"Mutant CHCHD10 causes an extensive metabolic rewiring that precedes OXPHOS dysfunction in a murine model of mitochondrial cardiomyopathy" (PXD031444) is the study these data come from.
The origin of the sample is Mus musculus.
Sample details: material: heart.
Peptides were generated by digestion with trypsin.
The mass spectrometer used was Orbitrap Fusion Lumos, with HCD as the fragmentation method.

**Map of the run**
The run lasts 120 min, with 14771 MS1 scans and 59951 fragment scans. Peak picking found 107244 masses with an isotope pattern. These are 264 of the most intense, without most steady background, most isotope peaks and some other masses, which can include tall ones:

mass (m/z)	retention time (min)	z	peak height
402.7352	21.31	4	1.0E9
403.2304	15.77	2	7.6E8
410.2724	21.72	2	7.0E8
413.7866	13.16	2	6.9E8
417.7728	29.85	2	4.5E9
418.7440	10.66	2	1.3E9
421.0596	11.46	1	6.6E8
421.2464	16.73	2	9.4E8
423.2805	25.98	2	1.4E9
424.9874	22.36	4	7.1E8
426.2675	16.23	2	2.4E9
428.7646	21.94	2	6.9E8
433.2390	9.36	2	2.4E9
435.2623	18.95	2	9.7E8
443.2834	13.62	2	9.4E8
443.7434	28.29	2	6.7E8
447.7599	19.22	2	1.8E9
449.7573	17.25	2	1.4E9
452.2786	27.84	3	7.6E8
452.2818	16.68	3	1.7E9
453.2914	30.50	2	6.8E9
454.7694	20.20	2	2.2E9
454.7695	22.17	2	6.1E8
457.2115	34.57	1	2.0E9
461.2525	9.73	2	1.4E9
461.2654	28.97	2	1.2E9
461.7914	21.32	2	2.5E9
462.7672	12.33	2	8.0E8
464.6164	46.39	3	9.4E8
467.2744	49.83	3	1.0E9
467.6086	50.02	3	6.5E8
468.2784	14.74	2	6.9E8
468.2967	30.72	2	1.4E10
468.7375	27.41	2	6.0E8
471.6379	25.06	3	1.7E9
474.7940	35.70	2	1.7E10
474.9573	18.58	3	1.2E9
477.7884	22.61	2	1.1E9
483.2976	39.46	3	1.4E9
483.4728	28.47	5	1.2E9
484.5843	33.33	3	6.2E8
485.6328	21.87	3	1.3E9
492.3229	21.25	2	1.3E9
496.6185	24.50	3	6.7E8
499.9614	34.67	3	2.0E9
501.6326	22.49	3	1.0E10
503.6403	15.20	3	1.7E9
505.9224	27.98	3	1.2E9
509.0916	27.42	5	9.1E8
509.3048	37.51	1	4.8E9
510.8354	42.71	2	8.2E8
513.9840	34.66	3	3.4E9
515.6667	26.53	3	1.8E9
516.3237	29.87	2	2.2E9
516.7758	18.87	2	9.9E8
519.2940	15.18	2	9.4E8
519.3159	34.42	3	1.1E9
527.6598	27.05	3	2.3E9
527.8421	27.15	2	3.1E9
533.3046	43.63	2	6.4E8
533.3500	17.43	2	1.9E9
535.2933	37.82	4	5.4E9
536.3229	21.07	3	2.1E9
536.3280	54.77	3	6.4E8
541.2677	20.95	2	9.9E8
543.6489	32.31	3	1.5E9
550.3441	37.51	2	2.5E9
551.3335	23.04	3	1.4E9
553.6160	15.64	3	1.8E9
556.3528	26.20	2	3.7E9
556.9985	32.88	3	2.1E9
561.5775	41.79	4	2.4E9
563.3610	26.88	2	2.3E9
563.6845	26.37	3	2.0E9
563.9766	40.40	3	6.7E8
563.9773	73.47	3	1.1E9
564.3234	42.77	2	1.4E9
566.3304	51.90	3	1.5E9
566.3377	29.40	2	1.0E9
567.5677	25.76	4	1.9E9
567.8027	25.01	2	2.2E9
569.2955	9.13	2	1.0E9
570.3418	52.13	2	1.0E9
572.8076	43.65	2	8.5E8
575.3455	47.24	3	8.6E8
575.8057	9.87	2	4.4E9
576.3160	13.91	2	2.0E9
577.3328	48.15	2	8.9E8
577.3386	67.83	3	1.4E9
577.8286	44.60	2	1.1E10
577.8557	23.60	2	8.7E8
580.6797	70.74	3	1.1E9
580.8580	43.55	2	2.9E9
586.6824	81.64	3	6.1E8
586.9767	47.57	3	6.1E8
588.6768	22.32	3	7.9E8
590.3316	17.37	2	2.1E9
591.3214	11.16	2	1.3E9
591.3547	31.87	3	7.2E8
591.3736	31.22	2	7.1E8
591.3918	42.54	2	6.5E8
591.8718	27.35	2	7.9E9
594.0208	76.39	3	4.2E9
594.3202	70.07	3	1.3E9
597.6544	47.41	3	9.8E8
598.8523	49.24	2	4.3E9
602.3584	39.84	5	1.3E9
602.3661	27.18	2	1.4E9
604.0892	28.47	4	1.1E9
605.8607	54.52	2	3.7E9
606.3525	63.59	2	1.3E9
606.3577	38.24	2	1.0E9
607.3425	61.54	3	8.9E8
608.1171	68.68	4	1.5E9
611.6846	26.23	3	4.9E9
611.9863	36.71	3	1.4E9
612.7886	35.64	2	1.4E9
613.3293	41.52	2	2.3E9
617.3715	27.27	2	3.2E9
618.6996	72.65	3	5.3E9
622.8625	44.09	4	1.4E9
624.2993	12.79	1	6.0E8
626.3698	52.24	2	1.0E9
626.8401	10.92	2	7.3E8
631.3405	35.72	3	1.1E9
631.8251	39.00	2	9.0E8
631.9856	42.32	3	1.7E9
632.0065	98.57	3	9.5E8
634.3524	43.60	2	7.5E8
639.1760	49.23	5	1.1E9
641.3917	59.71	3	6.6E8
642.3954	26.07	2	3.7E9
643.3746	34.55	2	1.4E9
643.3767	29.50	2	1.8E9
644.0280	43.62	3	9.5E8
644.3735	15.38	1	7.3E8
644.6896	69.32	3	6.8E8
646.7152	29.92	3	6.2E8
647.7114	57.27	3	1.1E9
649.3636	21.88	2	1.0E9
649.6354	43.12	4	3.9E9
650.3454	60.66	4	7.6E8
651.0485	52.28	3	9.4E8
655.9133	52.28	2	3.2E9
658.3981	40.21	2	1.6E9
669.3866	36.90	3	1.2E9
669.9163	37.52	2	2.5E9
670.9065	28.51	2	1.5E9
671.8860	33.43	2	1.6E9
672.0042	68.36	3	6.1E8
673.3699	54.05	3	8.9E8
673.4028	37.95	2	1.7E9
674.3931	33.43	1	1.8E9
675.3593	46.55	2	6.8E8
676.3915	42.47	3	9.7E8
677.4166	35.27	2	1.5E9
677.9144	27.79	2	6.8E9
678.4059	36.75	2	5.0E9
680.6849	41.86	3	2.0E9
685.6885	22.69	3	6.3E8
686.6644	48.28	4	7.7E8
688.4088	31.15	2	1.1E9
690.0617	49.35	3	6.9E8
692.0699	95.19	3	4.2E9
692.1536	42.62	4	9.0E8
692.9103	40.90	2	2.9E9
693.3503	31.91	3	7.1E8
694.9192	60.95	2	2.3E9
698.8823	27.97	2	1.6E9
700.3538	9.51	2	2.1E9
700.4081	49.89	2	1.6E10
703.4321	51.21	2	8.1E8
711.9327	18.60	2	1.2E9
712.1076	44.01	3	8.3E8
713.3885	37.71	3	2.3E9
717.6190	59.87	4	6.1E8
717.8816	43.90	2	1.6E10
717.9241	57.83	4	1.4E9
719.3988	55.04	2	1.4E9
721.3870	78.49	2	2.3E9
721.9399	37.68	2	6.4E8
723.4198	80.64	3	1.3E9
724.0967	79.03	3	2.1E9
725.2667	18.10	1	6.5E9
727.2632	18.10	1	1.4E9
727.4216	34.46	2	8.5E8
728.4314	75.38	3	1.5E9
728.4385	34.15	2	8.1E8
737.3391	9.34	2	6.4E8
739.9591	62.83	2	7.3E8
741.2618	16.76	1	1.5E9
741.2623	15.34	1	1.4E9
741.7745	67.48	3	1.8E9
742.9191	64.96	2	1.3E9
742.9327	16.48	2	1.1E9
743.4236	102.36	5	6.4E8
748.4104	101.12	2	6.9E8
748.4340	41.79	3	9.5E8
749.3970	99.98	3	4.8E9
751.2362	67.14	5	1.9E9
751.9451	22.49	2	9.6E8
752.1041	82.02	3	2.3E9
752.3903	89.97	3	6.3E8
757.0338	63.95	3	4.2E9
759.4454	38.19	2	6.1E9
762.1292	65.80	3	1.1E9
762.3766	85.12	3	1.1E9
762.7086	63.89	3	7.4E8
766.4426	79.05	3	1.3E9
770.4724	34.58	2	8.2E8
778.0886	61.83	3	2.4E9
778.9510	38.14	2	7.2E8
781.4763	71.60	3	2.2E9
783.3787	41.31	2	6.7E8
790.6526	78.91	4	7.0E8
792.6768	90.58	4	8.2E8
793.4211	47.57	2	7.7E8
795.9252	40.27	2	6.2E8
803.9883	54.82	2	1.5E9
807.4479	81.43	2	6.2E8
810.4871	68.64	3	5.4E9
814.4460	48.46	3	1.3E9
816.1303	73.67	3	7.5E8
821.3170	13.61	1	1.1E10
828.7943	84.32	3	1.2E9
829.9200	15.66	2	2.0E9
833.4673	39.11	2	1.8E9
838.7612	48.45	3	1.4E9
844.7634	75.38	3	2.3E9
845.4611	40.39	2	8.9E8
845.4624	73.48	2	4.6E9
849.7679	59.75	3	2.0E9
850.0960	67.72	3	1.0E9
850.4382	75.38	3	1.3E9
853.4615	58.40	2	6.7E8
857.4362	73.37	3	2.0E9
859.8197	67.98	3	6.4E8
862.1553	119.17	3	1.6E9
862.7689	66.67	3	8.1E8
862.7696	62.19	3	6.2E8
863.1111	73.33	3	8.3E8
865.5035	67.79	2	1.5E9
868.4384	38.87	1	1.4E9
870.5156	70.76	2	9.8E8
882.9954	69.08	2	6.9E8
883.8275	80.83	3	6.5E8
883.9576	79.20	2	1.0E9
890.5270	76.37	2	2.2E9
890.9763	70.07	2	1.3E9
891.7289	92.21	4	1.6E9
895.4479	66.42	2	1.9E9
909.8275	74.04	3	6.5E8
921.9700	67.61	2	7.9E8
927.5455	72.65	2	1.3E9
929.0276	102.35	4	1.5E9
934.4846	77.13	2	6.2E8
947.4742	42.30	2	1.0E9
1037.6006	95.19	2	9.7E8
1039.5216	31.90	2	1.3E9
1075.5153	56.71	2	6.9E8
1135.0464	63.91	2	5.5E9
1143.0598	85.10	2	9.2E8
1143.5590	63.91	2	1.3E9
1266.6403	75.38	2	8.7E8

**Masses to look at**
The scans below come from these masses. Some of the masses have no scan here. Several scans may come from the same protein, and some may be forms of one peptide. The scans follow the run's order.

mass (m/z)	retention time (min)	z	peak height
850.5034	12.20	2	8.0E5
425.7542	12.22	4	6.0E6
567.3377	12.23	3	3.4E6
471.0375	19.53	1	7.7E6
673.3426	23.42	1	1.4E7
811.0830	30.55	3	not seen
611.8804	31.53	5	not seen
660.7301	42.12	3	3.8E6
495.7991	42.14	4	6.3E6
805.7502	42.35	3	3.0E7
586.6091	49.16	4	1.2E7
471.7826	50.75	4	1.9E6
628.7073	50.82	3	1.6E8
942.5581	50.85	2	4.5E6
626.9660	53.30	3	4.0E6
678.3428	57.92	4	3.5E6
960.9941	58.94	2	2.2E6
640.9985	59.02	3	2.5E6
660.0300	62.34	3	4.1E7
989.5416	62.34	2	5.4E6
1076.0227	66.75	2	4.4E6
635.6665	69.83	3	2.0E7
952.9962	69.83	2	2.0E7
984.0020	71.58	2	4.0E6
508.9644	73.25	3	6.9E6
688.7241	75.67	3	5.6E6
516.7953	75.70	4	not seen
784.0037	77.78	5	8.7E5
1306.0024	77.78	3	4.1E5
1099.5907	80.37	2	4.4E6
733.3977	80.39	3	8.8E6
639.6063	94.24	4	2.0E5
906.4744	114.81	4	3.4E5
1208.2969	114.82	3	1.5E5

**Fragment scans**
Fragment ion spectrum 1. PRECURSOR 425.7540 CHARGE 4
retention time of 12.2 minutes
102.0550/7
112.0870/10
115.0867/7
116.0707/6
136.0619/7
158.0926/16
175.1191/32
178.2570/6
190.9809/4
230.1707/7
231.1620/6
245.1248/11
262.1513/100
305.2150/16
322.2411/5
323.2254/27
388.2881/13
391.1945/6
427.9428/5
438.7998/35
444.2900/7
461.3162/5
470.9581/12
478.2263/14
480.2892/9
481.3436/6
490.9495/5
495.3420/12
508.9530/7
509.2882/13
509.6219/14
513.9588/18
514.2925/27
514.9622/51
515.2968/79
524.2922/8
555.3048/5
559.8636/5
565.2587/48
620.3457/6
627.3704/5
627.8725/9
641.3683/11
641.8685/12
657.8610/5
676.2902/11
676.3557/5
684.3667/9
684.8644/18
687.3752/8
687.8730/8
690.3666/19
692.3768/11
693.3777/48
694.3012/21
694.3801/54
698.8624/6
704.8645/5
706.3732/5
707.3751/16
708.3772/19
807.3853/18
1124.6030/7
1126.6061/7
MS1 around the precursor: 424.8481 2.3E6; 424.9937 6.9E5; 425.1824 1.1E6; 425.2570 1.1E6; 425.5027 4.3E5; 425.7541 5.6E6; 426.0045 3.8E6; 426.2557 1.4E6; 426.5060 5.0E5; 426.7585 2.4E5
Peptide matches: {"[+304.2071]-RK[+304.2071]LESSESR": "99%"}
Ion assignments: 102.0550 (imm E), 112.0870 (imm R-NH3), 158.0926 (y1-NH3+), 175.1191 (y1+), 231.1620 (b1++), 245.1248 (y2-NH3+), 262.1513 (y2+), 305.2150 (cleaved tag), 391.1945 (y3+), 438.7998 (b2-NH3++), 461.3162 (b1+), 478.2263 (y4+), 480.2892 (b7+++), 495.3420 (b3-NH3++), 559.8636 (b4-NH3++), 565.2587 (y5+), 620.3457 (y8++), 676.2902 (y6-H2O+), 694.3012 (y6+), 807.3853 (y7+)

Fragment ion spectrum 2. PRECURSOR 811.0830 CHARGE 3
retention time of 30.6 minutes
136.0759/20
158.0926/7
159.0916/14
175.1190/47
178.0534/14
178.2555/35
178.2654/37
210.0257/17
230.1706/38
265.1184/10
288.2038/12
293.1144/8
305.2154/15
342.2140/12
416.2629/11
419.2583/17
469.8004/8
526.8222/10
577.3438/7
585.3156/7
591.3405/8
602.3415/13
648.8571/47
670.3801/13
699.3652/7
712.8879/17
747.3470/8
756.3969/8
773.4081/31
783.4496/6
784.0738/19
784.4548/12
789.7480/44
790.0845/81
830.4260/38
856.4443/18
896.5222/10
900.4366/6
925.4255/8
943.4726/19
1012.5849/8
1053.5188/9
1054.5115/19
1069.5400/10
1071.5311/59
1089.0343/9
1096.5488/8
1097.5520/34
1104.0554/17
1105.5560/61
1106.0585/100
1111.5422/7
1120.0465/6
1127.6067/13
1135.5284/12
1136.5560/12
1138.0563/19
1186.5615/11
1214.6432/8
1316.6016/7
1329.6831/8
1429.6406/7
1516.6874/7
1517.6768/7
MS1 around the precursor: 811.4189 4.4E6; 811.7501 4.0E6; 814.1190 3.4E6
Peptide matches: {"[+304.2071]-NK[+304.2071]SNEDQSM[+15.9949]GNWQIR": "99%"}
Ion assignments: 158.0926 (y1-NH3+), 159.0916 (imm W), 175.1190 (y1+), 288.2038 (y2+), 305.2154 (cleaved tag), 416.2629 (y3+), 419.2583 (b1+), 469.8004 (b3++), 526.8222 (b4++), 585.3156 (y4-NH3+), 591.3405 (b5++), 602.3415 (y4+), 648.8571 (b6++), 699.3652 (y5-NH3+), 712.8879 (b7++), 756.3969 (b8++), 773.4081 (y6+), 789.7480 (prec-CH4SO+++), 790.0845 (prec-CH4SO+++ isotope), 856.4443 (y7-CH4SO+), 943.4726 (y8-CH4SO+), 1071.5311 (y9-CH4SO+), 1135.5284 (y9+), 1186.5615 (y10-CH4SO+), 1429.6406 (y12-CH4SO+), 1516.6874 (y13-CH4SO+)

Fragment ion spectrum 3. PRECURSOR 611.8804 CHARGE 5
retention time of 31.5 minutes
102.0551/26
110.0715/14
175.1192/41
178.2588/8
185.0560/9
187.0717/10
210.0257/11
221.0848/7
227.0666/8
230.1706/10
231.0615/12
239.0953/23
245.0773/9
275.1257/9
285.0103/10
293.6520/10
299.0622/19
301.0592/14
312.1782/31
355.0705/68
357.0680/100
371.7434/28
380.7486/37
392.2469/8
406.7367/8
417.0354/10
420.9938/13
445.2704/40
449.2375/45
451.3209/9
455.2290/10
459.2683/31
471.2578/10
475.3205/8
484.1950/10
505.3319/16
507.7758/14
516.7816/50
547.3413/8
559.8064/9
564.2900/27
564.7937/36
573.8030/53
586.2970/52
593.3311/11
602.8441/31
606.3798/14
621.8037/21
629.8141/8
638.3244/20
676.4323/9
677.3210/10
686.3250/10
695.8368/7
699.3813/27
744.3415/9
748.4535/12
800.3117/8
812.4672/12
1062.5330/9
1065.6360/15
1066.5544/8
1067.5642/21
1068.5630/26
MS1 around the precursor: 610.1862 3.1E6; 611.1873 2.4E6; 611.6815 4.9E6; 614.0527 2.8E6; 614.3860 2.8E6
Peptide matches: {"[+304.2071]-SLTM[+15.9949]VEDNEDDDEDGEELLHHHR": "90%"}
Ion assignments: 102.0551 (imm E), 110.0715 (imm H), 175.1192 (y1+), 293.6520 (y4++), 312.1782 (y2+), 392.2469 (b1+), 406.7367 (y6++), 449.2375 (y3+), 471.2578 (y7++), 505.3319 (b2+), 564.2900 (y9++), 564.7937 (y9++ isotope), 586.2970 (y4+), 606.3798 (b3+), 621.8037 (y10++), 677.3210 (y11-H2O++), 686.3250 (y11++), 699.3813 (y5+), 812.4672 (y6+)

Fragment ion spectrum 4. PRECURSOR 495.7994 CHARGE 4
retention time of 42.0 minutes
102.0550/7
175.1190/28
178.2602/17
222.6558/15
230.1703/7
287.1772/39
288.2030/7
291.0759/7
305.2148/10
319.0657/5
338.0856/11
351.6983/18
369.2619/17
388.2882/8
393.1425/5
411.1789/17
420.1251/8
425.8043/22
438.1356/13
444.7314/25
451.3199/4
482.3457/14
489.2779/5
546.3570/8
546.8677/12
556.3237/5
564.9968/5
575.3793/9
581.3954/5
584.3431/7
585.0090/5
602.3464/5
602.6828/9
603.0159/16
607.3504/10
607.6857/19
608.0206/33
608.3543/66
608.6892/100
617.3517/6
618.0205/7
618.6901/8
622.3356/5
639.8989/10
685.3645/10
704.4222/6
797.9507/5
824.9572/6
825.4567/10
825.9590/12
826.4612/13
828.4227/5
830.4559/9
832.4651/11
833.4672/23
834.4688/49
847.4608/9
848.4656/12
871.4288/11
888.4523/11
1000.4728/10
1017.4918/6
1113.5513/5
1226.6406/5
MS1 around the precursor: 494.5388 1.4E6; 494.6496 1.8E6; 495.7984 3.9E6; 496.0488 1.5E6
Peptide matches: {"[+304.2071]-K[+304.2071]LLEGEEERLR": "99%"}
Ion assignments: 102.0550 (imm E), 175.1190 (y1+), 222.6558 (y3++), 287.1772 (y4++), 288.2030 (y2+), 305.2148 (cleaved tag), 351.6983 (y5++), 369.2619 (b1++), 425.8043 (b2++), 444.7314 (y7++), 482.3457 (b3++), 546.8677 (b4++), 556.3237 (y4-NH3+), 564.9968 (b9+++), 575.3793 (b5++), 622.3356 (y10++), 639.8989 (b6++), 685.3645 (y5-NH3+), 704.4222 (b7++), 871.4288 (y7-NH3+), 888.4523 (y7+), 1000.4728 (y8-NH3+), 1017.4918 (y8+), 1113.5513 (y9-NH3+), 1226.6406 (y10-NH3+)

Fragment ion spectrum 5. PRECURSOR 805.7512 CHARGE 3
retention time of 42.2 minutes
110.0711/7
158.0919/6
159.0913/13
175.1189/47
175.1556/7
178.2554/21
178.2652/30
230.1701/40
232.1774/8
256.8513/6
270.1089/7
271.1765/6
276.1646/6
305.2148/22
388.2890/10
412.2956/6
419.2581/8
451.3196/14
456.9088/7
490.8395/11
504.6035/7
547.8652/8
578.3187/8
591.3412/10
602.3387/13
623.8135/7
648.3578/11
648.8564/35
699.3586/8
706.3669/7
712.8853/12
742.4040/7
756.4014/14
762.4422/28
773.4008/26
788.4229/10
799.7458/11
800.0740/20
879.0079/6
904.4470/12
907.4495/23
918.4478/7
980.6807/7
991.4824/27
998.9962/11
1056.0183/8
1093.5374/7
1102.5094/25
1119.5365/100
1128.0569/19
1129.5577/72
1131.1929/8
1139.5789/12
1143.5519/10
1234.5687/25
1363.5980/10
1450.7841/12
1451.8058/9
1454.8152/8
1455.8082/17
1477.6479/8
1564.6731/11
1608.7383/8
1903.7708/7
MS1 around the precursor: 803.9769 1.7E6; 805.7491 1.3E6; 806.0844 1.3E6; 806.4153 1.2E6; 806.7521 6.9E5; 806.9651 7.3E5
Relative to scan 2, this peptide measures about 16.00 Da lighter. Shared peaks include that scan's b1+, b5++, b6++, b7++, b8++, y1+, y4+ and y6+. Shifted by that mass: that scan's y9+ to 1119.5365.
Peptide matches: {"[+304.2071]-NK[+304.2071]SNEDQSMGNWQIR": "99%"}
Ion assignments: 158.0919 (y1-NH3+), 159.0913 (imm W), 175.1189 (y1+), 271.1765 (y2-NH3+), 305.2148 (cleaved tag), 419.2581 (b1+), 591.3412 (b5++), 602.3387 (y4+), 648.8564 (b6++), 699.3586 (y5-NH3+), 712.8853 (b7++), 756.4014 (b8++), 773.4008 (y6+), 799.7458 (prec-H2O+++), 800.0740 (prec-NH3+++), 904.4470 (y7+), 907.4495 (b11++), 991.4824 (y8+), 998.9962 (y14++), 1056.0183 (b13-NH3++), 1102.5094 (y9-NH3+), 1119.5365 (y9+), 1234.5687 (y10+), 1363.5980 (y11+), 1477.6479 (y12+), 1564.6731 (y13+)

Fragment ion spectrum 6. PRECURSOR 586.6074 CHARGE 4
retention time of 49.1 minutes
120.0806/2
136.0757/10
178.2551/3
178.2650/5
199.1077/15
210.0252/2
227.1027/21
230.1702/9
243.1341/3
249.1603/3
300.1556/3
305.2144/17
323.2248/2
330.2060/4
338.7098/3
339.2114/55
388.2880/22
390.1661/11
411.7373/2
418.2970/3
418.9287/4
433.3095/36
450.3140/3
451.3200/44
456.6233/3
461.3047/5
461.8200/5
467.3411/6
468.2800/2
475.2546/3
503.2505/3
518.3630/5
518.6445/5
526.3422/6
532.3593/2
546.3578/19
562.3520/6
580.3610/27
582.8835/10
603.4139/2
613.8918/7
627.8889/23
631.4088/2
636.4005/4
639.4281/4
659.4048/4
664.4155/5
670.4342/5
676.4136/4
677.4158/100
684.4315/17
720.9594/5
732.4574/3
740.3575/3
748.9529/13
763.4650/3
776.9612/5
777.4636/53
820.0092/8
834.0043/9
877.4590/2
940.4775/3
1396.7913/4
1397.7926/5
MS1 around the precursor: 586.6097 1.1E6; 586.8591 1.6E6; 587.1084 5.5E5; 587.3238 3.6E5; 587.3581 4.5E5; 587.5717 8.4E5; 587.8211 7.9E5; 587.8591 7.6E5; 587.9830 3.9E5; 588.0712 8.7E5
Peptide matches: {"[+304.2071]-KK[+304.2071]PEYLEGLPEK[+304.2071]": "90%", "K[+304.2071]K[+304.2071]PEYLEGLPEK[+304.2071]": "5%"}
Ion assignments, assuming the first: 136.0757 (imm Y), 199.1077 (internal PE-CO), 227.1027 (internal PE), 243.1341 (internal LE), 300.1556 (internal LEG), 305.2144 (cleaved tag), 330.2060 (y3-H2O++), 339.2114 (y3++), 390.1661 (internal PEY), 418.9287 (b5+++), 433.3095 (b1+), 451.3200 (y1+), 456.6233 (b6+++), 503.2505 (internal PEYL), 518.6445 (b8+++), 546.3578 (b4++), 562.3520 (y2-H2O+), 580.3610 (y2+), 627.8889 (b5++), 659.4048 (y3-H2O+), 677.4158 (y3+), 684.4315 (b6++), 748.9529 (b7++), 777.4636 (b8++), 834.0043 (b9++)

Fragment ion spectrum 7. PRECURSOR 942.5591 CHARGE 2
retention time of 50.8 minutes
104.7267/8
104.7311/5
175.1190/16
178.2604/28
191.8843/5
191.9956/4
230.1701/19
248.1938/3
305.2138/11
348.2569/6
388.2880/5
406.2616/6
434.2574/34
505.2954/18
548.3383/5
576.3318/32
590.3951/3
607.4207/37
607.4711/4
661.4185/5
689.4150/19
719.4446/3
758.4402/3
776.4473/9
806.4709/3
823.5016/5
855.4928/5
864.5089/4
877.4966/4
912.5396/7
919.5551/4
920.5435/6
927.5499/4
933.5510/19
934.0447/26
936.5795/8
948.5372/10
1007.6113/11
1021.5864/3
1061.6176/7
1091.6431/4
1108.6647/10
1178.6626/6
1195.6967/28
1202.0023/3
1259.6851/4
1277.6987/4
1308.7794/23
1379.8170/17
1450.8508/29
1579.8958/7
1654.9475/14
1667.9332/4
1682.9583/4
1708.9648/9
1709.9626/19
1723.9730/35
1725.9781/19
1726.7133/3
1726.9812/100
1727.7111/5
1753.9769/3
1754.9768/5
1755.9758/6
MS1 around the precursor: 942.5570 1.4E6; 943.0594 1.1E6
Peptide matches: {"[+304.2071]-EAALSTALSEK[+304.2071]R": "99%"}
Ion assignments: 175.1190 (y1+), 305.2138 (cleaved tag), 406.2616 (a1+), 434.2574 (b1+), 505.2954 (b2+), 548.3383 (a3+), 576.3318 (b3+), 590.3951 (y2-NH3+), 607.4207 (y2+), 661.4185 (a4+), 689.4150 (b4+), 758.4402 (b5-H2O+), 776.4473 (b5+), 806.4709 (y4-NH3+), 823.5016 (y4+), 855.4928 (b11++), 877.4966 (b6+), 919.5551 (y5-NH3+), 920.5435 (a7+), 933.5510 (prec-H2O++), 934.0447 (prec-NH3++), 936.5795 (y5+), 948.5372 (b7+), 1007.6113 (y6+), 1061.6176 (b8+), 1091.6431 (y7-NH3+), 1108.6647 (y7+), 1178.6626 (y8-NH3+), 1195.6967 (y8+), 1259.6851 (b10-H2O+), 1277.6987 (b10+), 1308.7794 (y9+), 1379.8170 (y10+), 1450.8508 (y11+)

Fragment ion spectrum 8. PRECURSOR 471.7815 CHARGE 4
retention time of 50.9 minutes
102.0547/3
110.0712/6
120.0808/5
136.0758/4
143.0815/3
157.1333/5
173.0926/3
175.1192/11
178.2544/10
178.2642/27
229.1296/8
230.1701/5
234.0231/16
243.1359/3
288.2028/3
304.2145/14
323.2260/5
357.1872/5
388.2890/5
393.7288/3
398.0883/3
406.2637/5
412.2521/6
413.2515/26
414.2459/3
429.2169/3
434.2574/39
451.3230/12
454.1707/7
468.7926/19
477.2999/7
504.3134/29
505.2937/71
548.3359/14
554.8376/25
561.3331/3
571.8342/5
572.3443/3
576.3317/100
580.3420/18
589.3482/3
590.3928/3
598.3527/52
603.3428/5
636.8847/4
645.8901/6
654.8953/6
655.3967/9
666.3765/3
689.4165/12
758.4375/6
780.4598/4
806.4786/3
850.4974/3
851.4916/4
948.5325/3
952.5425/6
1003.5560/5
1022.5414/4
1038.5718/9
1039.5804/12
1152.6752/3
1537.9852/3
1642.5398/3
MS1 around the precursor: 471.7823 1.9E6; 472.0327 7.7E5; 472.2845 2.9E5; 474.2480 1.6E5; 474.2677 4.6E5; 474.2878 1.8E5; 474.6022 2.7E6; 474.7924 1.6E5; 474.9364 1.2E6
The same neutral mass as scan 7, at another charge and at about the same time. Recurring here: scan 7's b1+, b2+, b3+, b4+, b7+ and y1+.
Peptide matches: {"[+304.2071]-EAALSTALSEK[+304.2071]R": "99%"}
Ion assignments: 102.0547 (imm E), 143.0815 (internal AA), 173.0926 (internal TA), 175.1192 (y1+), 304.2145 (y2++), 406.2637 (a1+), 412.2521 (y4++), 434.2574 (b1+), 468.7926 (y5++), 477.2999 (a2+), 504.3134 (y6++), 505.2937 (b2+), 548.3359 (a3+), 554.8376 (y7++), 576.3317 (b3+), 589.3482 (y8-H2O++), 590.3928 (y2-NH3+), 598.3527 (y8++), 645.8901 (y9-H2O++), 654.8953 (y9++), 655.3967 (y9++ isotope), 689.4165 (b4+), 758.4375 (b5-H2O+), 948.5325 (b7+)

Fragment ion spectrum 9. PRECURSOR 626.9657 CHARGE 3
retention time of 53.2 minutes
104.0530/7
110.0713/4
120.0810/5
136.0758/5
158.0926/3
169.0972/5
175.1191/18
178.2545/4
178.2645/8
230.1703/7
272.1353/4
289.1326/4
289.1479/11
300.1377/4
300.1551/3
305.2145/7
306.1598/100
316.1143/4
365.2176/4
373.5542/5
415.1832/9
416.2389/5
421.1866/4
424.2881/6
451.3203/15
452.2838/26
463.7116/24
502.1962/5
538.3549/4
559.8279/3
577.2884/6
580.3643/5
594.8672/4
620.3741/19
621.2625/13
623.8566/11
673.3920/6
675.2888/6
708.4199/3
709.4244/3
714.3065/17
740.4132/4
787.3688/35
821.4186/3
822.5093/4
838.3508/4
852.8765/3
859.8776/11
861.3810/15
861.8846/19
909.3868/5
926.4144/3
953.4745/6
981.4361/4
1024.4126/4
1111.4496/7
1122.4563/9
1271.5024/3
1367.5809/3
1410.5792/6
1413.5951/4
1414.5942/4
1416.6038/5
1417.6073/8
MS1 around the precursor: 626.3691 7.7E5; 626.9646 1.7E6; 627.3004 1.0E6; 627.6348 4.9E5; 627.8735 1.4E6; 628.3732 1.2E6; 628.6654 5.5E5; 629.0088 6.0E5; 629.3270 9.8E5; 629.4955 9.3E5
Peptide matches: {"[+304.2071]-FPAMSDAYDRDMR": "99%"}
Ion assignments: 104.0530 (imm M), 120.0810 (imm F), 136.0758 (imm Y), 158.0926 (y1-NH3+), 169.0972 (internal PA), 175.1191 (y1+), 272.1353 (internal DR), 289.1326 (y2-NH3+), 289.1479 (y4++), 300.1377 (internal PAM), 305.2145 (cleaved tag), 306.1598 (y2+), 421.1866 (y3+), 424.2881 (a1+), 452.2838 (b1+), 463.7116 (y7++), 502.1962 (internal PAMSD), 577.2884 (y4+), 620.3741 (b3+), 621.2625 (y10-H2O++), 675.2888 (y5-NH3+), 714.3065 (y12++), 787.3688 (b11++), 838.3508 (y6-NH3+), 909.3868 (y7-NH3+), 926.4144 (y7+), 953.4745 (b6+), 1024.4126 (y8-NH3+), 1111.4496 (y9-NH3+), 1410.5792 (y12-NH3+)

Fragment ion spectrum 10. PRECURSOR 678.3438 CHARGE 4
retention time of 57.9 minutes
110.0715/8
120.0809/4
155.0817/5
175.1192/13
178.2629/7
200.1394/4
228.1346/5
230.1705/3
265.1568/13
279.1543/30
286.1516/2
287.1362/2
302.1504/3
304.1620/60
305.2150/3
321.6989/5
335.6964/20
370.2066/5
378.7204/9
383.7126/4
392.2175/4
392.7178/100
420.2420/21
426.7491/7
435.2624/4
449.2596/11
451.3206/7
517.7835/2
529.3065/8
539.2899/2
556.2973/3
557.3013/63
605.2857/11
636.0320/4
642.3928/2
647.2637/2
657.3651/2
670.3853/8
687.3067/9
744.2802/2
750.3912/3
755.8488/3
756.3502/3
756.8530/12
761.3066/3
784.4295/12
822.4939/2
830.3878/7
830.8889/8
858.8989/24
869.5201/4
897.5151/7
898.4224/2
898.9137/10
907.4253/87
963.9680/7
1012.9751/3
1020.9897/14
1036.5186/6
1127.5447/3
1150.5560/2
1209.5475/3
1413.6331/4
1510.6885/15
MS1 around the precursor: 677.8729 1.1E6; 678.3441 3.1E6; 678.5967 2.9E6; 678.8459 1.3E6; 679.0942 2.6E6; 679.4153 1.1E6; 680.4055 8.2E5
Peptide matches: {"[+304.2071]-DHINLPGFC[+57.0215]GQNPLRGPNDER": "99%"}
Ion assignments: 110.0715 (imm H), 120.0809 (imm F), 155.0817 (internal PG), 175.1192 (y1+), 200.1394 (internal IN-CO), 228.1346 (internal IN), 279.1543 (b2++), 286.1516 (y2-H2O+), 287.1362 (y2-NH3+), 302.1504 (internal PGF), 304.1620 (y2+), 305.2150 (cleaved tag), 335.6964 (b3++), 383.7126 (b4-H2O++), 392.7178 (b4++), 420.2420 (b1+), 449.2596 (b5++), 517.7835 (b7-NH3++), 529.3065 (a2+), 539.2899 (b2-H2O+), 557.3013 (b2+), 605.2857 (y16+++), 642.3928 (a3+), 647.2637 (internal PGFC[+57.0215]GQ), 670.3853 (b3+), 687.3067 (y6+), 756.8530 (y13++), 784.4295 (b4+), 830.3878 (y14++), 830.8889 (y14++ isotope), 858.8989 (y15++), 869.5201 (a5+), 897.5151 (b5+), 898.4224 (y16-H2O++), 898.9137 (y16-NH3++), 907.4253 (y16++), 963.9680 (y17++), 1020.9897 (y18++), 1036.5186 (y9-NH3+), 1150.5560 (y10-NH3+)

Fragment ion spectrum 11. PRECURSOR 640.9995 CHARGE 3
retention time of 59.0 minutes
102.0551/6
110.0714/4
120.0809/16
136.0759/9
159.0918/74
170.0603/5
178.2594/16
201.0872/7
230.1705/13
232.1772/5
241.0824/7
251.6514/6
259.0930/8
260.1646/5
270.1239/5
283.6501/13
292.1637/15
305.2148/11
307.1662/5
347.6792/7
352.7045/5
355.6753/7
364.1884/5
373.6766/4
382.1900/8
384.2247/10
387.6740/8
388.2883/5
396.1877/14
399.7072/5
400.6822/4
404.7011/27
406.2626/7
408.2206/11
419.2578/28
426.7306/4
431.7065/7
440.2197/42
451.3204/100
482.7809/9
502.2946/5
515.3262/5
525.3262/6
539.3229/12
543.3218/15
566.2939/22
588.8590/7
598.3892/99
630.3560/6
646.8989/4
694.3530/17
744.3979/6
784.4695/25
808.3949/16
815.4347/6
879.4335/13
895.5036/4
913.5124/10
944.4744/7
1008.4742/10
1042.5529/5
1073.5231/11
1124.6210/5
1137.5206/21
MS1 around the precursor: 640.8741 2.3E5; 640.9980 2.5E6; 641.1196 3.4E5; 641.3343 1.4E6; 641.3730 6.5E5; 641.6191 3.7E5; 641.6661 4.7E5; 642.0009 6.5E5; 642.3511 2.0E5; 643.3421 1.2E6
Peptide matches: {"[+304.2071]-NM[+15.9949]QNAEEWFK[+304.2071]": "99%"}
Ion assignments: 102.0551 (imm E), 120.0809 (imm F), 159.0918 (imm W), 201.0872 (internal AE), 241.0824 (internal EE-H2O), 259.0930 (internal EE), 305.2148 (cleaved tag), 384.2247 (y3-NH3++), 419.2578 (b1+), 451.3204 (y1+), 502.2946 (b2-CH4SO+), 566.2939 (b2+), 598.3892 (y2+), 630.3560 (b3-CH4SO+), 694.3530 (b3+), 744.3979 (b4-CH4SO+), 784.4695 (y3+), 808.3949 (b4+), 815.4347 (b5-CH4SO+), 879.4335 (b5+), 895.5036 (y4-H2O+), 913.5124 (y4+), 944.4744 (b6-CH4SO+), 1008.4742 (b6+), 1042.5529 (y5+), 1073.5231 (b7-CH4SO+), 1137.5206 (b7+)

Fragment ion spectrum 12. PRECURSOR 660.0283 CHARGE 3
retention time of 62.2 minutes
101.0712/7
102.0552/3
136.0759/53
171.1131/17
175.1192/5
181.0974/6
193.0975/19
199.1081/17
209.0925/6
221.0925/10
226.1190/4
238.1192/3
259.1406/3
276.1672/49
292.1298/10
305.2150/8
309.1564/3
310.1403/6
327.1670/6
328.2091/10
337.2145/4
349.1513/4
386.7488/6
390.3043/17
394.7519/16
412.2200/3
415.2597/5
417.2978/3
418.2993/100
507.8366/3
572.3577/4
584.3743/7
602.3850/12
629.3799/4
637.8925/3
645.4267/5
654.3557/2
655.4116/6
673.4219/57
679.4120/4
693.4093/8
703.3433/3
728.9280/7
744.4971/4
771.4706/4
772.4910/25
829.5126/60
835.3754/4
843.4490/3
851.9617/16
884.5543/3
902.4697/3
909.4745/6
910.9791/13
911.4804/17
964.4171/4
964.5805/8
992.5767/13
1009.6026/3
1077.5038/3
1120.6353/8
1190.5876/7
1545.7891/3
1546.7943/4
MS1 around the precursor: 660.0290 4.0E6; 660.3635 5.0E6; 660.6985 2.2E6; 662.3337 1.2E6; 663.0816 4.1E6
Peptide matches: {"[+304.2071]-IRVDILENQAMDTR": "99%"}
Ion assignments: 101.0712 (imm Q), 102.0552 (imm E), 175.1192 (y1+), 259.1406 (y2-NH3+), 276.1672 (y2+), 305.2150 (cleaved tag), 390.3043 (a1+), 394.7519 (b4++), 418.2993 (b1+), 507.8366 (b6++), 572.3577 (b7++), 629.3799 (b8++), 654.3557 (prec-NH3+++), 693.4093 (b9++), 728.9280 (b10++), 771.4706 (b4-NH3+), 835.3754 (y7+), 843.4490 (b12-NH3++), 851.9617 (b12++), 884.5543 (b5-NH3+), 964.4171 (y8+), 1077.5038 (y9+), 1190.5876 (y10+)

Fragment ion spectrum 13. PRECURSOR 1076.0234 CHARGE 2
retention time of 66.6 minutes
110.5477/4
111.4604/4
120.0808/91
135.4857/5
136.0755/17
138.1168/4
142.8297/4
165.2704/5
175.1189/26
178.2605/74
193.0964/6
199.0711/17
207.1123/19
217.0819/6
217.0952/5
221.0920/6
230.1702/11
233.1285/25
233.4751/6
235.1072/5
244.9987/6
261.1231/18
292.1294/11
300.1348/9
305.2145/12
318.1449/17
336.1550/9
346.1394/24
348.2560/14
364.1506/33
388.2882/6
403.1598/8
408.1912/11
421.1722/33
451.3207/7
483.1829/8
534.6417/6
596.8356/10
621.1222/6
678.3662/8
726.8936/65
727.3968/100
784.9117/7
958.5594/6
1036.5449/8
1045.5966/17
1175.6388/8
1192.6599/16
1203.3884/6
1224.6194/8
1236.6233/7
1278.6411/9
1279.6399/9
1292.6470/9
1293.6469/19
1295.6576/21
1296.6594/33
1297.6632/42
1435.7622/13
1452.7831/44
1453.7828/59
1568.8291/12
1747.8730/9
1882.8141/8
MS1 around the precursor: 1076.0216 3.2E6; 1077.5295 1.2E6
Peptide matches: {"[+42.0106]-SSFGYDPYFSTSYK[+304.2071]R": "99%"}
Ion assignments: 120.0808 (imm F), 136.0755 (imm Y), 175.1189 (y1+), 199.0711 (b2-H2O+), 217.0819 (b2+), 292.1294 (internal SFG), 305.2145 (cleaved tag), 336.1550 (a3+), 346.1394 (b3-H2O+), 364.1506 (b3+), 403.1598 (b4-H2O+), 408.1912 (internal PYF), 421.1722 (b4+), 596.8356 (y7++), 678.3662 (y8++), 726.8936 (y9++), 727.3968 (y9++ isotope), 958.5594 (y5+), 1045.5966 (y6+), 1175.6388 (y7-NH3+), 1192.6599 (y7+), 1435.7622 (y9-NH3+), 1452.7831 (y9+), 1453.7828 (y9+ isotope)

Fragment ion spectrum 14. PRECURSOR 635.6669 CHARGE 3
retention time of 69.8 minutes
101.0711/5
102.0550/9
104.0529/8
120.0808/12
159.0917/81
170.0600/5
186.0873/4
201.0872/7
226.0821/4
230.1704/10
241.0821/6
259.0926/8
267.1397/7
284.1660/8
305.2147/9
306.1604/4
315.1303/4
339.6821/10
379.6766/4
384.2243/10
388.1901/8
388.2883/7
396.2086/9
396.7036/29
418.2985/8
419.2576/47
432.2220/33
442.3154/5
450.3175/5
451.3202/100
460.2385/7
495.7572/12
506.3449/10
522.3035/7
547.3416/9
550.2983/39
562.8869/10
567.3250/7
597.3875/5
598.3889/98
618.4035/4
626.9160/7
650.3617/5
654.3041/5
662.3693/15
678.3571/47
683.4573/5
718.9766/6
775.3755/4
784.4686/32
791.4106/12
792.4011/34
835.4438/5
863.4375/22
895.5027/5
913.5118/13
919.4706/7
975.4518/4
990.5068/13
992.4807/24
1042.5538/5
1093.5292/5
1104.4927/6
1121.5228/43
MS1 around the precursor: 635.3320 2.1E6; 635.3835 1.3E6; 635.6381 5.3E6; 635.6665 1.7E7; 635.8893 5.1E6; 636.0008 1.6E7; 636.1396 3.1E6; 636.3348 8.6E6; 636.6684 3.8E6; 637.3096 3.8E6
Relative to scan 11, the neutral mass is about 16.00 Da lighter. Shared peaks include scan 11's b1+, y1+, y2+, y3+, y4+ and y5+. Shifted by that mass: scan 11's b2+ to 550.2983, b3+ to 678.3571, b4+ to 792.4011, b5+ to 863.4375, b6+ to 992.4807.
Peptide matches: {"[+304.2071]-NMQNAEEWFK[+304.2071]": "99%"}
Ion assignments: 101.0711 (imm Q), 102.0550 (imm E), 104.0529 (imm M), 120.0808 (imm F), 159.0917 (imm W), 186.0873 (internal NA), 201.0872 (internal AE), 241.0821 (internal EE-H2O), 259.0926 (internal EE), 305.2147 (cleaved tag), 315.1303 (internal NAE), 384.2243 (y3-NH3++), 419.2576 (b1+), 451.3202 (y1+), 522.3035 (a2+), 550.2983 (b2+), 598.3889 (y2+), 650.3617 (a3+), 678.3571 (b3+), 775.3755 (b4-NH3+), 784.4686 (y3+), 792.4011 (b4+), 835.4438 (a5+), 863.4375 (b5+), 895.5027 (y4-H2O+), 913.5118 (y4+), 975.4518 (b6-NH3+), 992.4807 (b6+), 1042.5538 (y5+), 1093.5292 (a7+), 1104.4927 (b7-NH3+), 1121.5228 (b7+)

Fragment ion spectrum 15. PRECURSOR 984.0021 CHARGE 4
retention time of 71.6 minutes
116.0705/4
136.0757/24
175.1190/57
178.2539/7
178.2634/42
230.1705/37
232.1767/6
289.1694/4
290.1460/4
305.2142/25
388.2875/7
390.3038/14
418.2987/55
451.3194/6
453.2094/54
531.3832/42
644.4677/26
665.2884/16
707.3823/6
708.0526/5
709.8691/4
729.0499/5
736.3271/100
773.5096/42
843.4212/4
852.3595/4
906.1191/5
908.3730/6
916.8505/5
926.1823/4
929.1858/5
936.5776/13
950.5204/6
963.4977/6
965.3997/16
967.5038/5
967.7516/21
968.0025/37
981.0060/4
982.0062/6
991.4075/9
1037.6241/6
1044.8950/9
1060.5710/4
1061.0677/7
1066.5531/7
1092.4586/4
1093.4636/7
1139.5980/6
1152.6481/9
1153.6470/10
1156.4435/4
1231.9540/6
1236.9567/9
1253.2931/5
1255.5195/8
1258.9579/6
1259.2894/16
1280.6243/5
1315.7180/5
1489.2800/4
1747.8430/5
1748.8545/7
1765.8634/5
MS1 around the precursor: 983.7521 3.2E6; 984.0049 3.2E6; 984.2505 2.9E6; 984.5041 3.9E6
Peptide matches: {"[+304.2071]-LLLEYTDTSYEDK[+304.2071]K[+304.2071]YTM[+15.9949]GDAPDYDR at M+2": "99%"}
Ion assignments: 136.0757 (imm Y), 175.1190 (y1+), 290.1460 (y2+), 305.2142 (cleaved tag), 390.3038 (a1+), 418.2987 (b1+), 453.2094 (y3+), 531.3832 (b2+), 644.4677 (b3+), 665.2884 (y5+), 736.3271 (y6+), 773.5096 (b4+), 908.3730 (y8+), 936.5776 (b5+), 967.5038 (prec-CH4SO++++), 967.7516 (prec-CH4SO++++ isotope), 968.0025 (prec-CH4SO++++ 2nd isotope), 991.4075 (y9-CH4SO+), 1037.6241 (b6+), 1092.4586 (y10-CH4SO+), 1093.4636 (y10-CH4SO+ isotope), 1152.6481 (b7+), 1153.6470 (b7+ isotope), 1255.5195 (y11-CH4SO+)

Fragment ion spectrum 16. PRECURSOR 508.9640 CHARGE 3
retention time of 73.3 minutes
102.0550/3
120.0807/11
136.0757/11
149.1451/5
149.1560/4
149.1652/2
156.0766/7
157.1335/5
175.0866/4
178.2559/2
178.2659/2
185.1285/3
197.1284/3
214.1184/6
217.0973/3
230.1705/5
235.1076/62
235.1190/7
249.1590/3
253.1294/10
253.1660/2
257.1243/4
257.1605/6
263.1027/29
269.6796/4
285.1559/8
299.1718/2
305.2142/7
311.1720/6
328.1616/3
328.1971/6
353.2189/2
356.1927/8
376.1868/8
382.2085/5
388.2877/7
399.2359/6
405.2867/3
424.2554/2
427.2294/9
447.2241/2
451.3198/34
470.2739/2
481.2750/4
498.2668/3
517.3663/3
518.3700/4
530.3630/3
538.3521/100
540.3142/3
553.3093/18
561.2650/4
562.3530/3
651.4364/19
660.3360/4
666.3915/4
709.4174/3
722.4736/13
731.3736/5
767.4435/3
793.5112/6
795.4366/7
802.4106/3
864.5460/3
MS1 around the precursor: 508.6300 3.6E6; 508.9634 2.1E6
Peptide matches: {"[+304.2071]-M[+15.9949]AHAAASIK[+304.2071] at M+1": "85%", "[+304.2071]-M[+15.9949]AHAAAISK[+304.2071] at M+1": "5%"}
Ion assignments, assuming the first: 305.2142 (cleaved tag), 424.2554 (a1+), 451.3198 (y1+), 651.4364 (y3+), 722.4736 (y4+), 731.3736 (b4+), 793.5112 (y5+), 802.4106 (b5+), 864.5460 (y6+)

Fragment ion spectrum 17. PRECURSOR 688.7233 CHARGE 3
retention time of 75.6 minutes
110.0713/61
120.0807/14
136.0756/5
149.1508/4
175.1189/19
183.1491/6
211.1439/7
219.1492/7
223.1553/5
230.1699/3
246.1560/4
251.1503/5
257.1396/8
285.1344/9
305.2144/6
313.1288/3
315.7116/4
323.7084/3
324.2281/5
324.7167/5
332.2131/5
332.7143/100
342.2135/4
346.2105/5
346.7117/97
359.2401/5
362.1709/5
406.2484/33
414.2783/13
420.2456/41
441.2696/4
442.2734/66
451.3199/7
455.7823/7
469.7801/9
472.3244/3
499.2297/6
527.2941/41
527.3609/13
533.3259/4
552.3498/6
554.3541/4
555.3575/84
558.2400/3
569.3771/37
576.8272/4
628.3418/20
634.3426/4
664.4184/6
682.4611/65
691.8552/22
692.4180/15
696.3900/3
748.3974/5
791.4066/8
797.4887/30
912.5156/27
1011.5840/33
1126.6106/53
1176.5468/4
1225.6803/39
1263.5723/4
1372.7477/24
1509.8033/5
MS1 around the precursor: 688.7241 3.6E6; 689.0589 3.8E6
Peptide matches: {"[+304.2071]-HLHFVDVDDLPIIAR": "99%"}
Ion assignments: 110.0713 (imm H), 120.0807 (imm F), 175.1189 (y1+), 183.1491 (internal LP-CO), 211.1439 (internal LP), 223.1553 (internal LH-CO), 246.1560 (y2+), 251.1503 (internal LH), 257.1396 (internal HF-CO), 285.1344 (internal HF), 305.2144 (cleaved tag), 324.2281 (internal LPI), 342.2135 (y3-NH3+), 346.7117 (b3++), 359.2401 (y3+), 362.1709 (internal FVD), 414.2783 (a1+), 420.2456 (b4++), 442.2734 (b1+), 469.7801 (b5++), 472.3244 (y4+), 499.2297 (internal HFVD), 527.2941 (b6++), 527.3609 (a2+), 552.3498 (y5-NH3+), 555.3575 (b2+), 569.3771 (y5+), 576.8272 (b7++), 634.3426 (b8++), 664.4184 (a3+), 682.4611 (y6+), 691.8552 (b9++), 692.4180 (b3+), 748.3974 (b10++), 797.4887 (y7+), 912.5156 (y8+), 1011.5840 (y9+), 1126.6106 (y10+), 1225.6803 (y11+), 1372.7477 (y12+), 1509.8033 (y13+)

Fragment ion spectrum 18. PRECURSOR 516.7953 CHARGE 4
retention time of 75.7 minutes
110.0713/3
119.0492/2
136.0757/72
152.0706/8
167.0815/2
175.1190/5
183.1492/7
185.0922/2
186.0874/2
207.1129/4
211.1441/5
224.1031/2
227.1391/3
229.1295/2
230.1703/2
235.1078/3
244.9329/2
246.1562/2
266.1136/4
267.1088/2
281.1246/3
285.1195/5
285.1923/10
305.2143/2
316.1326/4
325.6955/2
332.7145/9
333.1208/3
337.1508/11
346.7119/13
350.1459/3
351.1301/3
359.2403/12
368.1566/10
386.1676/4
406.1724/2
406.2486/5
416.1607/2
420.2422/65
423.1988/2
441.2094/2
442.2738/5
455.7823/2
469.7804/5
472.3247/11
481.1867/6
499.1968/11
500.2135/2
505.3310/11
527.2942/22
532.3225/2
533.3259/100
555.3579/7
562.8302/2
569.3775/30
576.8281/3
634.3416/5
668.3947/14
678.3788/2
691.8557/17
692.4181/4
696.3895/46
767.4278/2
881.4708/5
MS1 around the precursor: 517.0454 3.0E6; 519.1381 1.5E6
Same neutral mass as scan 17, at another charge and at about the same time. Shared peaks include scan 17's b7++, b8++, b9++, y1+, y2+, y3+, y4+ and y5+.
Peptide matches: {"[+304.2071]-HLHFVDVDDLPIIAR": "99%"}
Ion assignments: 110.0713 (imm H), 175.1190 (y1+), 229.1295 (y2-NH3+), 246.1562 (y2+), 285.1923 (y5++), 305.2143 (cleaved tag), 346.7119 (b3++), 359.2403 (y3+), 420.2422 (b4++), 442.2738 (b1+), 469.7804 (b5++), 472.3247 (y4+), 527.2942 (b6++), 555.3579 (b2+), 569.3775 (y5+), 576.8281 (b7++), 634.3416 (b8++), 691.8557 (b9++), 692.4181 (b3+)

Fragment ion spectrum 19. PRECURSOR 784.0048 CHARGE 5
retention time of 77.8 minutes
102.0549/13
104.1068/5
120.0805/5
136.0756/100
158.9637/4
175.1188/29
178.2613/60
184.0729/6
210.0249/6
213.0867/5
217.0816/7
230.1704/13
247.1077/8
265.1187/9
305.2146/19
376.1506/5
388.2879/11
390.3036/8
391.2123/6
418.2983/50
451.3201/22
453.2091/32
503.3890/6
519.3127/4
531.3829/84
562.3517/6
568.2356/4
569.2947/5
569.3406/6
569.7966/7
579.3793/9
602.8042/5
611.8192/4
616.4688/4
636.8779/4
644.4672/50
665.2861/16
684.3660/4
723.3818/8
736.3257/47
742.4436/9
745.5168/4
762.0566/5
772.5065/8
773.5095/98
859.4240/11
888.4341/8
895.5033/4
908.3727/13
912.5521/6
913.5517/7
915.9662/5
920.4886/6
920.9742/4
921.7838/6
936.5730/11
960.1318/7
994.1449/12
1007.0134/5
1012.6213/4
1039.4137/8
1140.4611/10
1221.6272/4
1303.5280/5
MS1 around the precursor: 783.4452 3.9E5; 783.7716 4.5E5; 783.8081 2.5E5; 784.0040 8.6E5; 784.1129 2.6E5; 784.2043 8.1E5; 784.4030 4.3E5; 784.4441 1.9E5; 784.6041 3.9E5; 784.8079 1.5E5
Peptide matches: {"[+304.2071]-LLLEYTDTSYEDK[+304.2071]K[+304.2071]YTMGDAPDYDR at M+1": "99%"}
Ion assignments: 102.0549 (imm E), 136.0756 (imm Y), 175.1188 (y1+), 213.0867 (internal PD), 217.0816 (internal TD), 247.1077 (internal YT-H2O), 265.1187 (internal YT), 305.2146 (cleaved tag), 376.1506 (internal PDY), 390.3036 (a1+), 418.2983 (b1+), 453.2091 (y3+), 503.3890 (a2+), 531.3829 (b2+), 568.2356 (y4+), 616.4688 (a3+), 644.4672 (b3+), 665.2861 (y5+), 723.3818 (y13+++), 736.3257 (y6+), 745.5168 (a4+), 773.5095 (b4+), 908.3727 (y8+), 921.7838 (y18+++), 936.5730 (b5+), 960.1318 (y19+++), 1039.4137 (y9+), 1140.4611 (y10+), 1303.5280 (y11+)

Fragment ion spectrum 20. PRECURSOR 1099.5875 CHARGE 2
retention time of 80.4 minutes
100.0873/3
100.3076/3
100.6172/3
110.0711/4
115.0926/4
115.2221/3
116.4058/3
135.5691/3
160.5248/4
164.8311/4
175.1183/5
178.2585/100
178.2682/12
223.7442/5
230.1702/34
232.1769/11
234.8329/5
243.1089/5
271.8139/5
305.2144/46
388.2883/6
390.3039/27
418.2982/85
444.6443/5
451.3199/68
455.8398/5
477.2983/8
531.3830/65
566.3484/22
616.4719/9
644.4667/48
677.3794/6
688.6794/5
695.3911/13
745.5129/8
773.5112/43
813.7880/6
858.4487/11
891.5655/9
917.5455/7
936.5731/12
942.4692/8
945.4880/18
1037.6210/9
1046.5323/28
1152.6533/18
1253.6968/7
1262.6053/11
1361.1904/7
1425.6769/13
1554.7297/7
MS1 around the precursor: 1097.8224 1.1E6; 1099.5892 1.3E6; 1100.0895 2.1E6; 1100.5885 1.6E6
Peptide matches: {"[+304.2071]-LLLEYTDTSYEDK[+304.2071]": "99%"}
Ion assignments: 305.2144 (cleaved tag), 390.3039 (a1+), 418.2982 (b1+), 451.3199 (y1+), 531.3830 (b2+), 566.3484 (y2+), 616.4719 (a3+), 644.4667 (b3+), 677.3794 (y3-H2O+), 695.3911 (y3+), 745.5129 (a4+), 773.5112 (b4+), 858.4487 (y4+), 936.5731 (b5+), 945.4880 (y5+), 1037.6210 (b6+), 1046.5323 (y6+), 1152.6533 (b7+), 1253.6968 (b8+), 1262.6053 (y8+), 1425.6769 (y9+)

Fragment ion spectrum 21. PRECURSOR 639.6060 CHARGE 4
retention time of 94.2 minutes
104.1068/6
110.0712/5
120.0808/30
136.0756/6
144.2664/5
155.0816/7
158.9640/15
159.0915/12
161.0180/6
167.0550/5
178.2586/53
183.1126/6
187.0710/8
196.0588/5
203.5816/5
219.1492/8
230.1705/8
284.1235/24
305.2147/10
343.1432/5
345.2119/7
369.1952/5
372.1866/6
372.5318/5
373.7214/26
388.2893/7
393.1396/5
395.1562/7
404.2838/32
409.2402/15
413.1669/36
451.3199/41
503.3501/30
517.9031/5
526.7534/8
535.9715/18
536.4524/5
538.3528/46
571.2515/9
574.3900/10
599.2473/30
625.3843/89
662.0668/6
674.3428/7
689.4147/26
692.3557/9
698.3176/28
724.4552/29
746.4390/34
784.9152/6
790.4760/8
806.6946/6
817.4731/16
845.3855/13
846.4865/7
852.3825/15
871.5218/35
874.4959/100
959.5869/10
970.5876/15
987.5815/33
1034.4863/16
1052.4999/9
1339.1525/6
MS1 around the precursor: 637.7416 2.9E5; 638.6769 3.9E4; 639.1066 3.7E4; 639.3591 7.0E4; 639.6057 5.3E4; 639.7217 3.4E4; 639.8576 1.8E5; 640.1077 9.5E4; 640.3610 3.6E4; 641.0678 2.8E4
Peptide matches: {"[+304.2071]-VVADGAGLPGEEWVFVSSK[+304.2071]": "99%"}
Ion assignments: 120.0808 (imm F), 155.0816 (internal PG), 159.0915 (imm W), 187.0710 (internal AD), 284.1235 (internal PGE), 305.2147 (cleaved tag), 404.2838 (b1+), 413.1669 (internal PGEE), 451.3199 (y1+), 503.3501 (b2+), 538.3528 (y2+), 574.3900 (b3+), 599.2473 (internal PGEEW), 625.3843 (y3+), 689.4147 (b4+), 698.3176 (internal PGEEWV), 724.4552 (y4+), 746.4390 (b5+), 784.9152 (y11++), 817.4731 (b6+), 871.5218 (y5+), 874.4959 (b7+), 959.5869 (a8+), 970.5876 (y6+), 987.5815 (b8+)

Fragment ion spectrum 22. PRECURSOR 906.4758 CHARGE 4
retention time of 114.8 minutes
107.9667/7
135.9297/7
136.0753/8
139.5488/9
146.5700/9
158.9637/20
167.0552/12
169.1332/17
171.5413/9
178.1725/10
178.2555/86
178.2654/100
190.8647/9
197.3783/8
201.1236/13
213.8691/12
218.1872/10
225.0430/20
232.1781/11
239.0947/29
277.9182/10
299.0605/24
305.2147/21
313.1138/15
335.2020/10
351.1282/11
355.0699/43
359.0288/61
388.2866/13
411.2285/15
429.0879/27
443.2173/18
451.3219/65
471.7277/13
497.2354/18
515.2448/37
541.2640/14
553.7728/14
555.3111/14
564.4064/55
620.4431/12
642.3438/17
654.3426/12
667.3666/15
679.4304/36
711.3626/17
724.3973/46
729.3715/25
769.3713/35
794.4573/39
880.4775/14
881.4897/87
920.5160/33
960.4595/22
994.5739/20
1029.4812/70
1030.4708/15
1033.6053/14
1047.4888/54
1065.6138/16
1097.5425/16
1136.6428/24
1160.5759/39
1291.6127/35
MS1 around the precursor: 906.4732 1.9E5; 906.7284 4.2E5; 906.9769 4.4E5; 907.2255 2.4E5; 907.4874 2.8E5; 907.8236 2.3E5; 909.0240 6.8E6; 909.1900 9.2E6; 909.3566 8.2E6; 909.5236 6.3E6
Peptide matches: {"[+304.2071]-SYSSSSGSLMPSLENLDLSQVAAISN[+0.9840]DLK[+304.2071]": "99%"}
Ion assignments: 136.0753 (imm Y), 305.2147 (cleaved tag), 451.3219 (y1+), 541.2640 (internal PSLEN), 555.3111 (b2+), 564.4064 (y2+), 642.3438 (b3+), 654.3426 (internal PSLENL), 679.4304 (y3+), 711.3626 (b4-H2O+), 729.3715 (b4+), 794.4573 (y4+), 881.4897 (y5+), 960.4595 (b7+), 994.5739 (y6+), 1029.4812 (b8-H2O+), 1047.4888 (b8+), 1065.6138 (y7+), 1136.6428 (y8+), 1160.5759 (b9+), 1291.6127 (b10+)

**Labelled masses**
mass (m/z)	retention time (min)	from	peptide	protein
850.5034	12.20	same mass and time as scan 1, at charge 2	[+304.2071]-RK[+304.2071]LESSESR	Lmna
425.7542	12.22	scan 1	[+304.2071]-RK[+304.2071]LESSESR	Lmna
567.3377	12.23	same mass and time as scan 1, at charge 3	[+304.2071]-RK[+304.2071]LESSESR	Lmna
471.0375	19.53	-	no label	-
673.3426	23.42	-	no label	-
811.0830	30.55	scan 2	[+304.2071]-NK[+304.2071]SNEDQSM[+15.9949]GNWQIR	Lmna
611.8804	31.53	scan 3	[+304.2071]-SLTM[+15.9949]VEDNEDDDEDGEELLHHHR	Lmna
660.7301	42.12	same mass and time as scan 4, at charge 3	[+304.2071]-K[+304.2071]LLEGEEERLR	Lmna
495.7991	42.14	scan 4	[+304.2071]-K[+304.2071]LLEGEEERLR	Lmna
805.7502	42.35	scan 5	[+304.2071]-NK[+304.2071]SNEDQSMGNWQIR	Lmna
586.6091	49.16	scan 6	[+304.2071]-KK[+304.2071]PEYLEGLPEK[+304.2071] (site uncertain)	Gstm2
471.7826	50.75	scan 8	[+304.2071]-EAALSTALSEK[+304.2071]R	Lmna
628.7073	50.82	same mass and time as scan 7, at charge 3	[+304.2071]-EAALSTALSEK[+304.2071]R	Lmna
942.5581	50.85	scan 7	[+304.2071]-EAALSTALSEK[+304.2071]R	Lmna
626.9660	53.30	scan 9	[+304.2071]-FPAMSDAYDRDMR	Pnp
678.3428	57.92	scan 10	[+304.2071]-DHINLPGFC[+57.0215]GQNPLRGPNDER	Pnp
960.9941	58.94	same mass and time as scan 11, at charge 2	[+304.2071]-NM[+15.9949]QNAEEWFK[+304.2071]	Nefl
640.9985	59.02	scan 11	[+304.2071]-NM[+15.9949]QNAEEWFK[+304.2071]	Nefl
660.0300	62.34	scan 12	[+304.2071]-IRVDILENQAMDTR	Gstm2
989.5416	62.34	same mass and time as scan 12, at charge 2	[+304.2071]-IRVDILENQAMDTR	Gstm2
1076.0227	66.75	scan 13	[+42.0106]-SSFGYDPYFSTSYK[+304.2071]R	Nefl
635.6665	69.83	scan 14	[+304.2071]-NMQNAEEWFK[+304.2071]	Nefl
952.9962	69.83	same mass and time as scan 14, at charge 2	[+304.2071]-NMQNAEEWFK[+304.2071]	Nefl
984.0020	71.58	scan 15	[+304.2071]-LLLEYTDTSYEDK[+304.2071]K[+304.2071]YTM[+15.9949]GDAPDYDR at M+2	Gstm2
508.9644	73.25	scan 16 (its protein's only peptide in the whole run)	[+304.2071]-M[+15.9949]AHAAASIK[+304.2071] at M+1	Ank2 (rests on one peptide)
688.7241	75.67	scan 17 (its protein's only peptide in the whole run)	[+304.2071]-HLHFVDVDDLPIIAR	Vwa1 (rests on one peptide)
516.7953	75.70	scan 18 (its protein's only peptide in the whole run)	[+304.2071]-HLHFVDVDDLPIIAR	Vwa1 (rests on one peptide)
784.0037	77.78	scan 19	[+304.2071]-LLLEYTDTSYEDK[+304.2071]K[+304.2071]YTMGDAPDYDR at M+1	Gstm2
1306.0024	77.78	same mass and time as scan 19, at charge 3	[+304.2071]-LLLEYTDTSYEDK[+304.2071]K[+304.2071]YTMGDAPDYDR at M+1	Gstm2
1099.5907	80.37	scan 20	[+304.2071]-LLLEYTDTSYEDK[+304.2071]	Gstm2
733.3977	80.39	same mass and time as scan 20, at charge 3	[+304.2071]-LLLEYTDTSYEDK[+304.2071]	Gstm2
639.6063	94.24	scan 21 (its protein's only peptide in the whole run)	[+304.2071]-VVADGAGLPGEEWVFVSSK[+304.2071]	Gfus (rests on one peptide)
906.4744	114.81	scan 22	[+304.2071]-SYSSSSGSLMPSLENLDLSQVAAISN[+0.9840]DLK[+304.2071]	Nefl
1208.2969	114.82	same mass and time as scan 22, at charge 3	[+304.2071]-SYSSSSGSLMPSLENLDLSQVAAISN[+0.9840]DLK[+304.2071]	Nefl

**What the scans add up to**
- Scans 1, 2, 3, 4, 5, 7 and 8: 5 peptides of Prelamin-A/C (Lmna, P48678). These scans cover residues 145-156, 378-388, 419-427, 456-470 and 546-568 of its 665 residues.
- Scans 6, 12, 15, 19 and 20: 4 peptides of Glutathione S-transferase Mu 2 (Gstm2, P15626). These scans cover residues 19-43, 95-108 and 123-134 of its 218 residues.
- Scans 9 and 10: 2 peptides of Purine nucleoside phosphorylase (Pnp, P23492). These scans cover residues 134-154 and 159-171 of its 289 residues.
- Scans 11, 13, 14 and 22: 3 peptides of Neurofilament light polypeptide (Nefl, P08551). These scans cover residues 2-16, 56-84 and 273-282 of its 543 residues.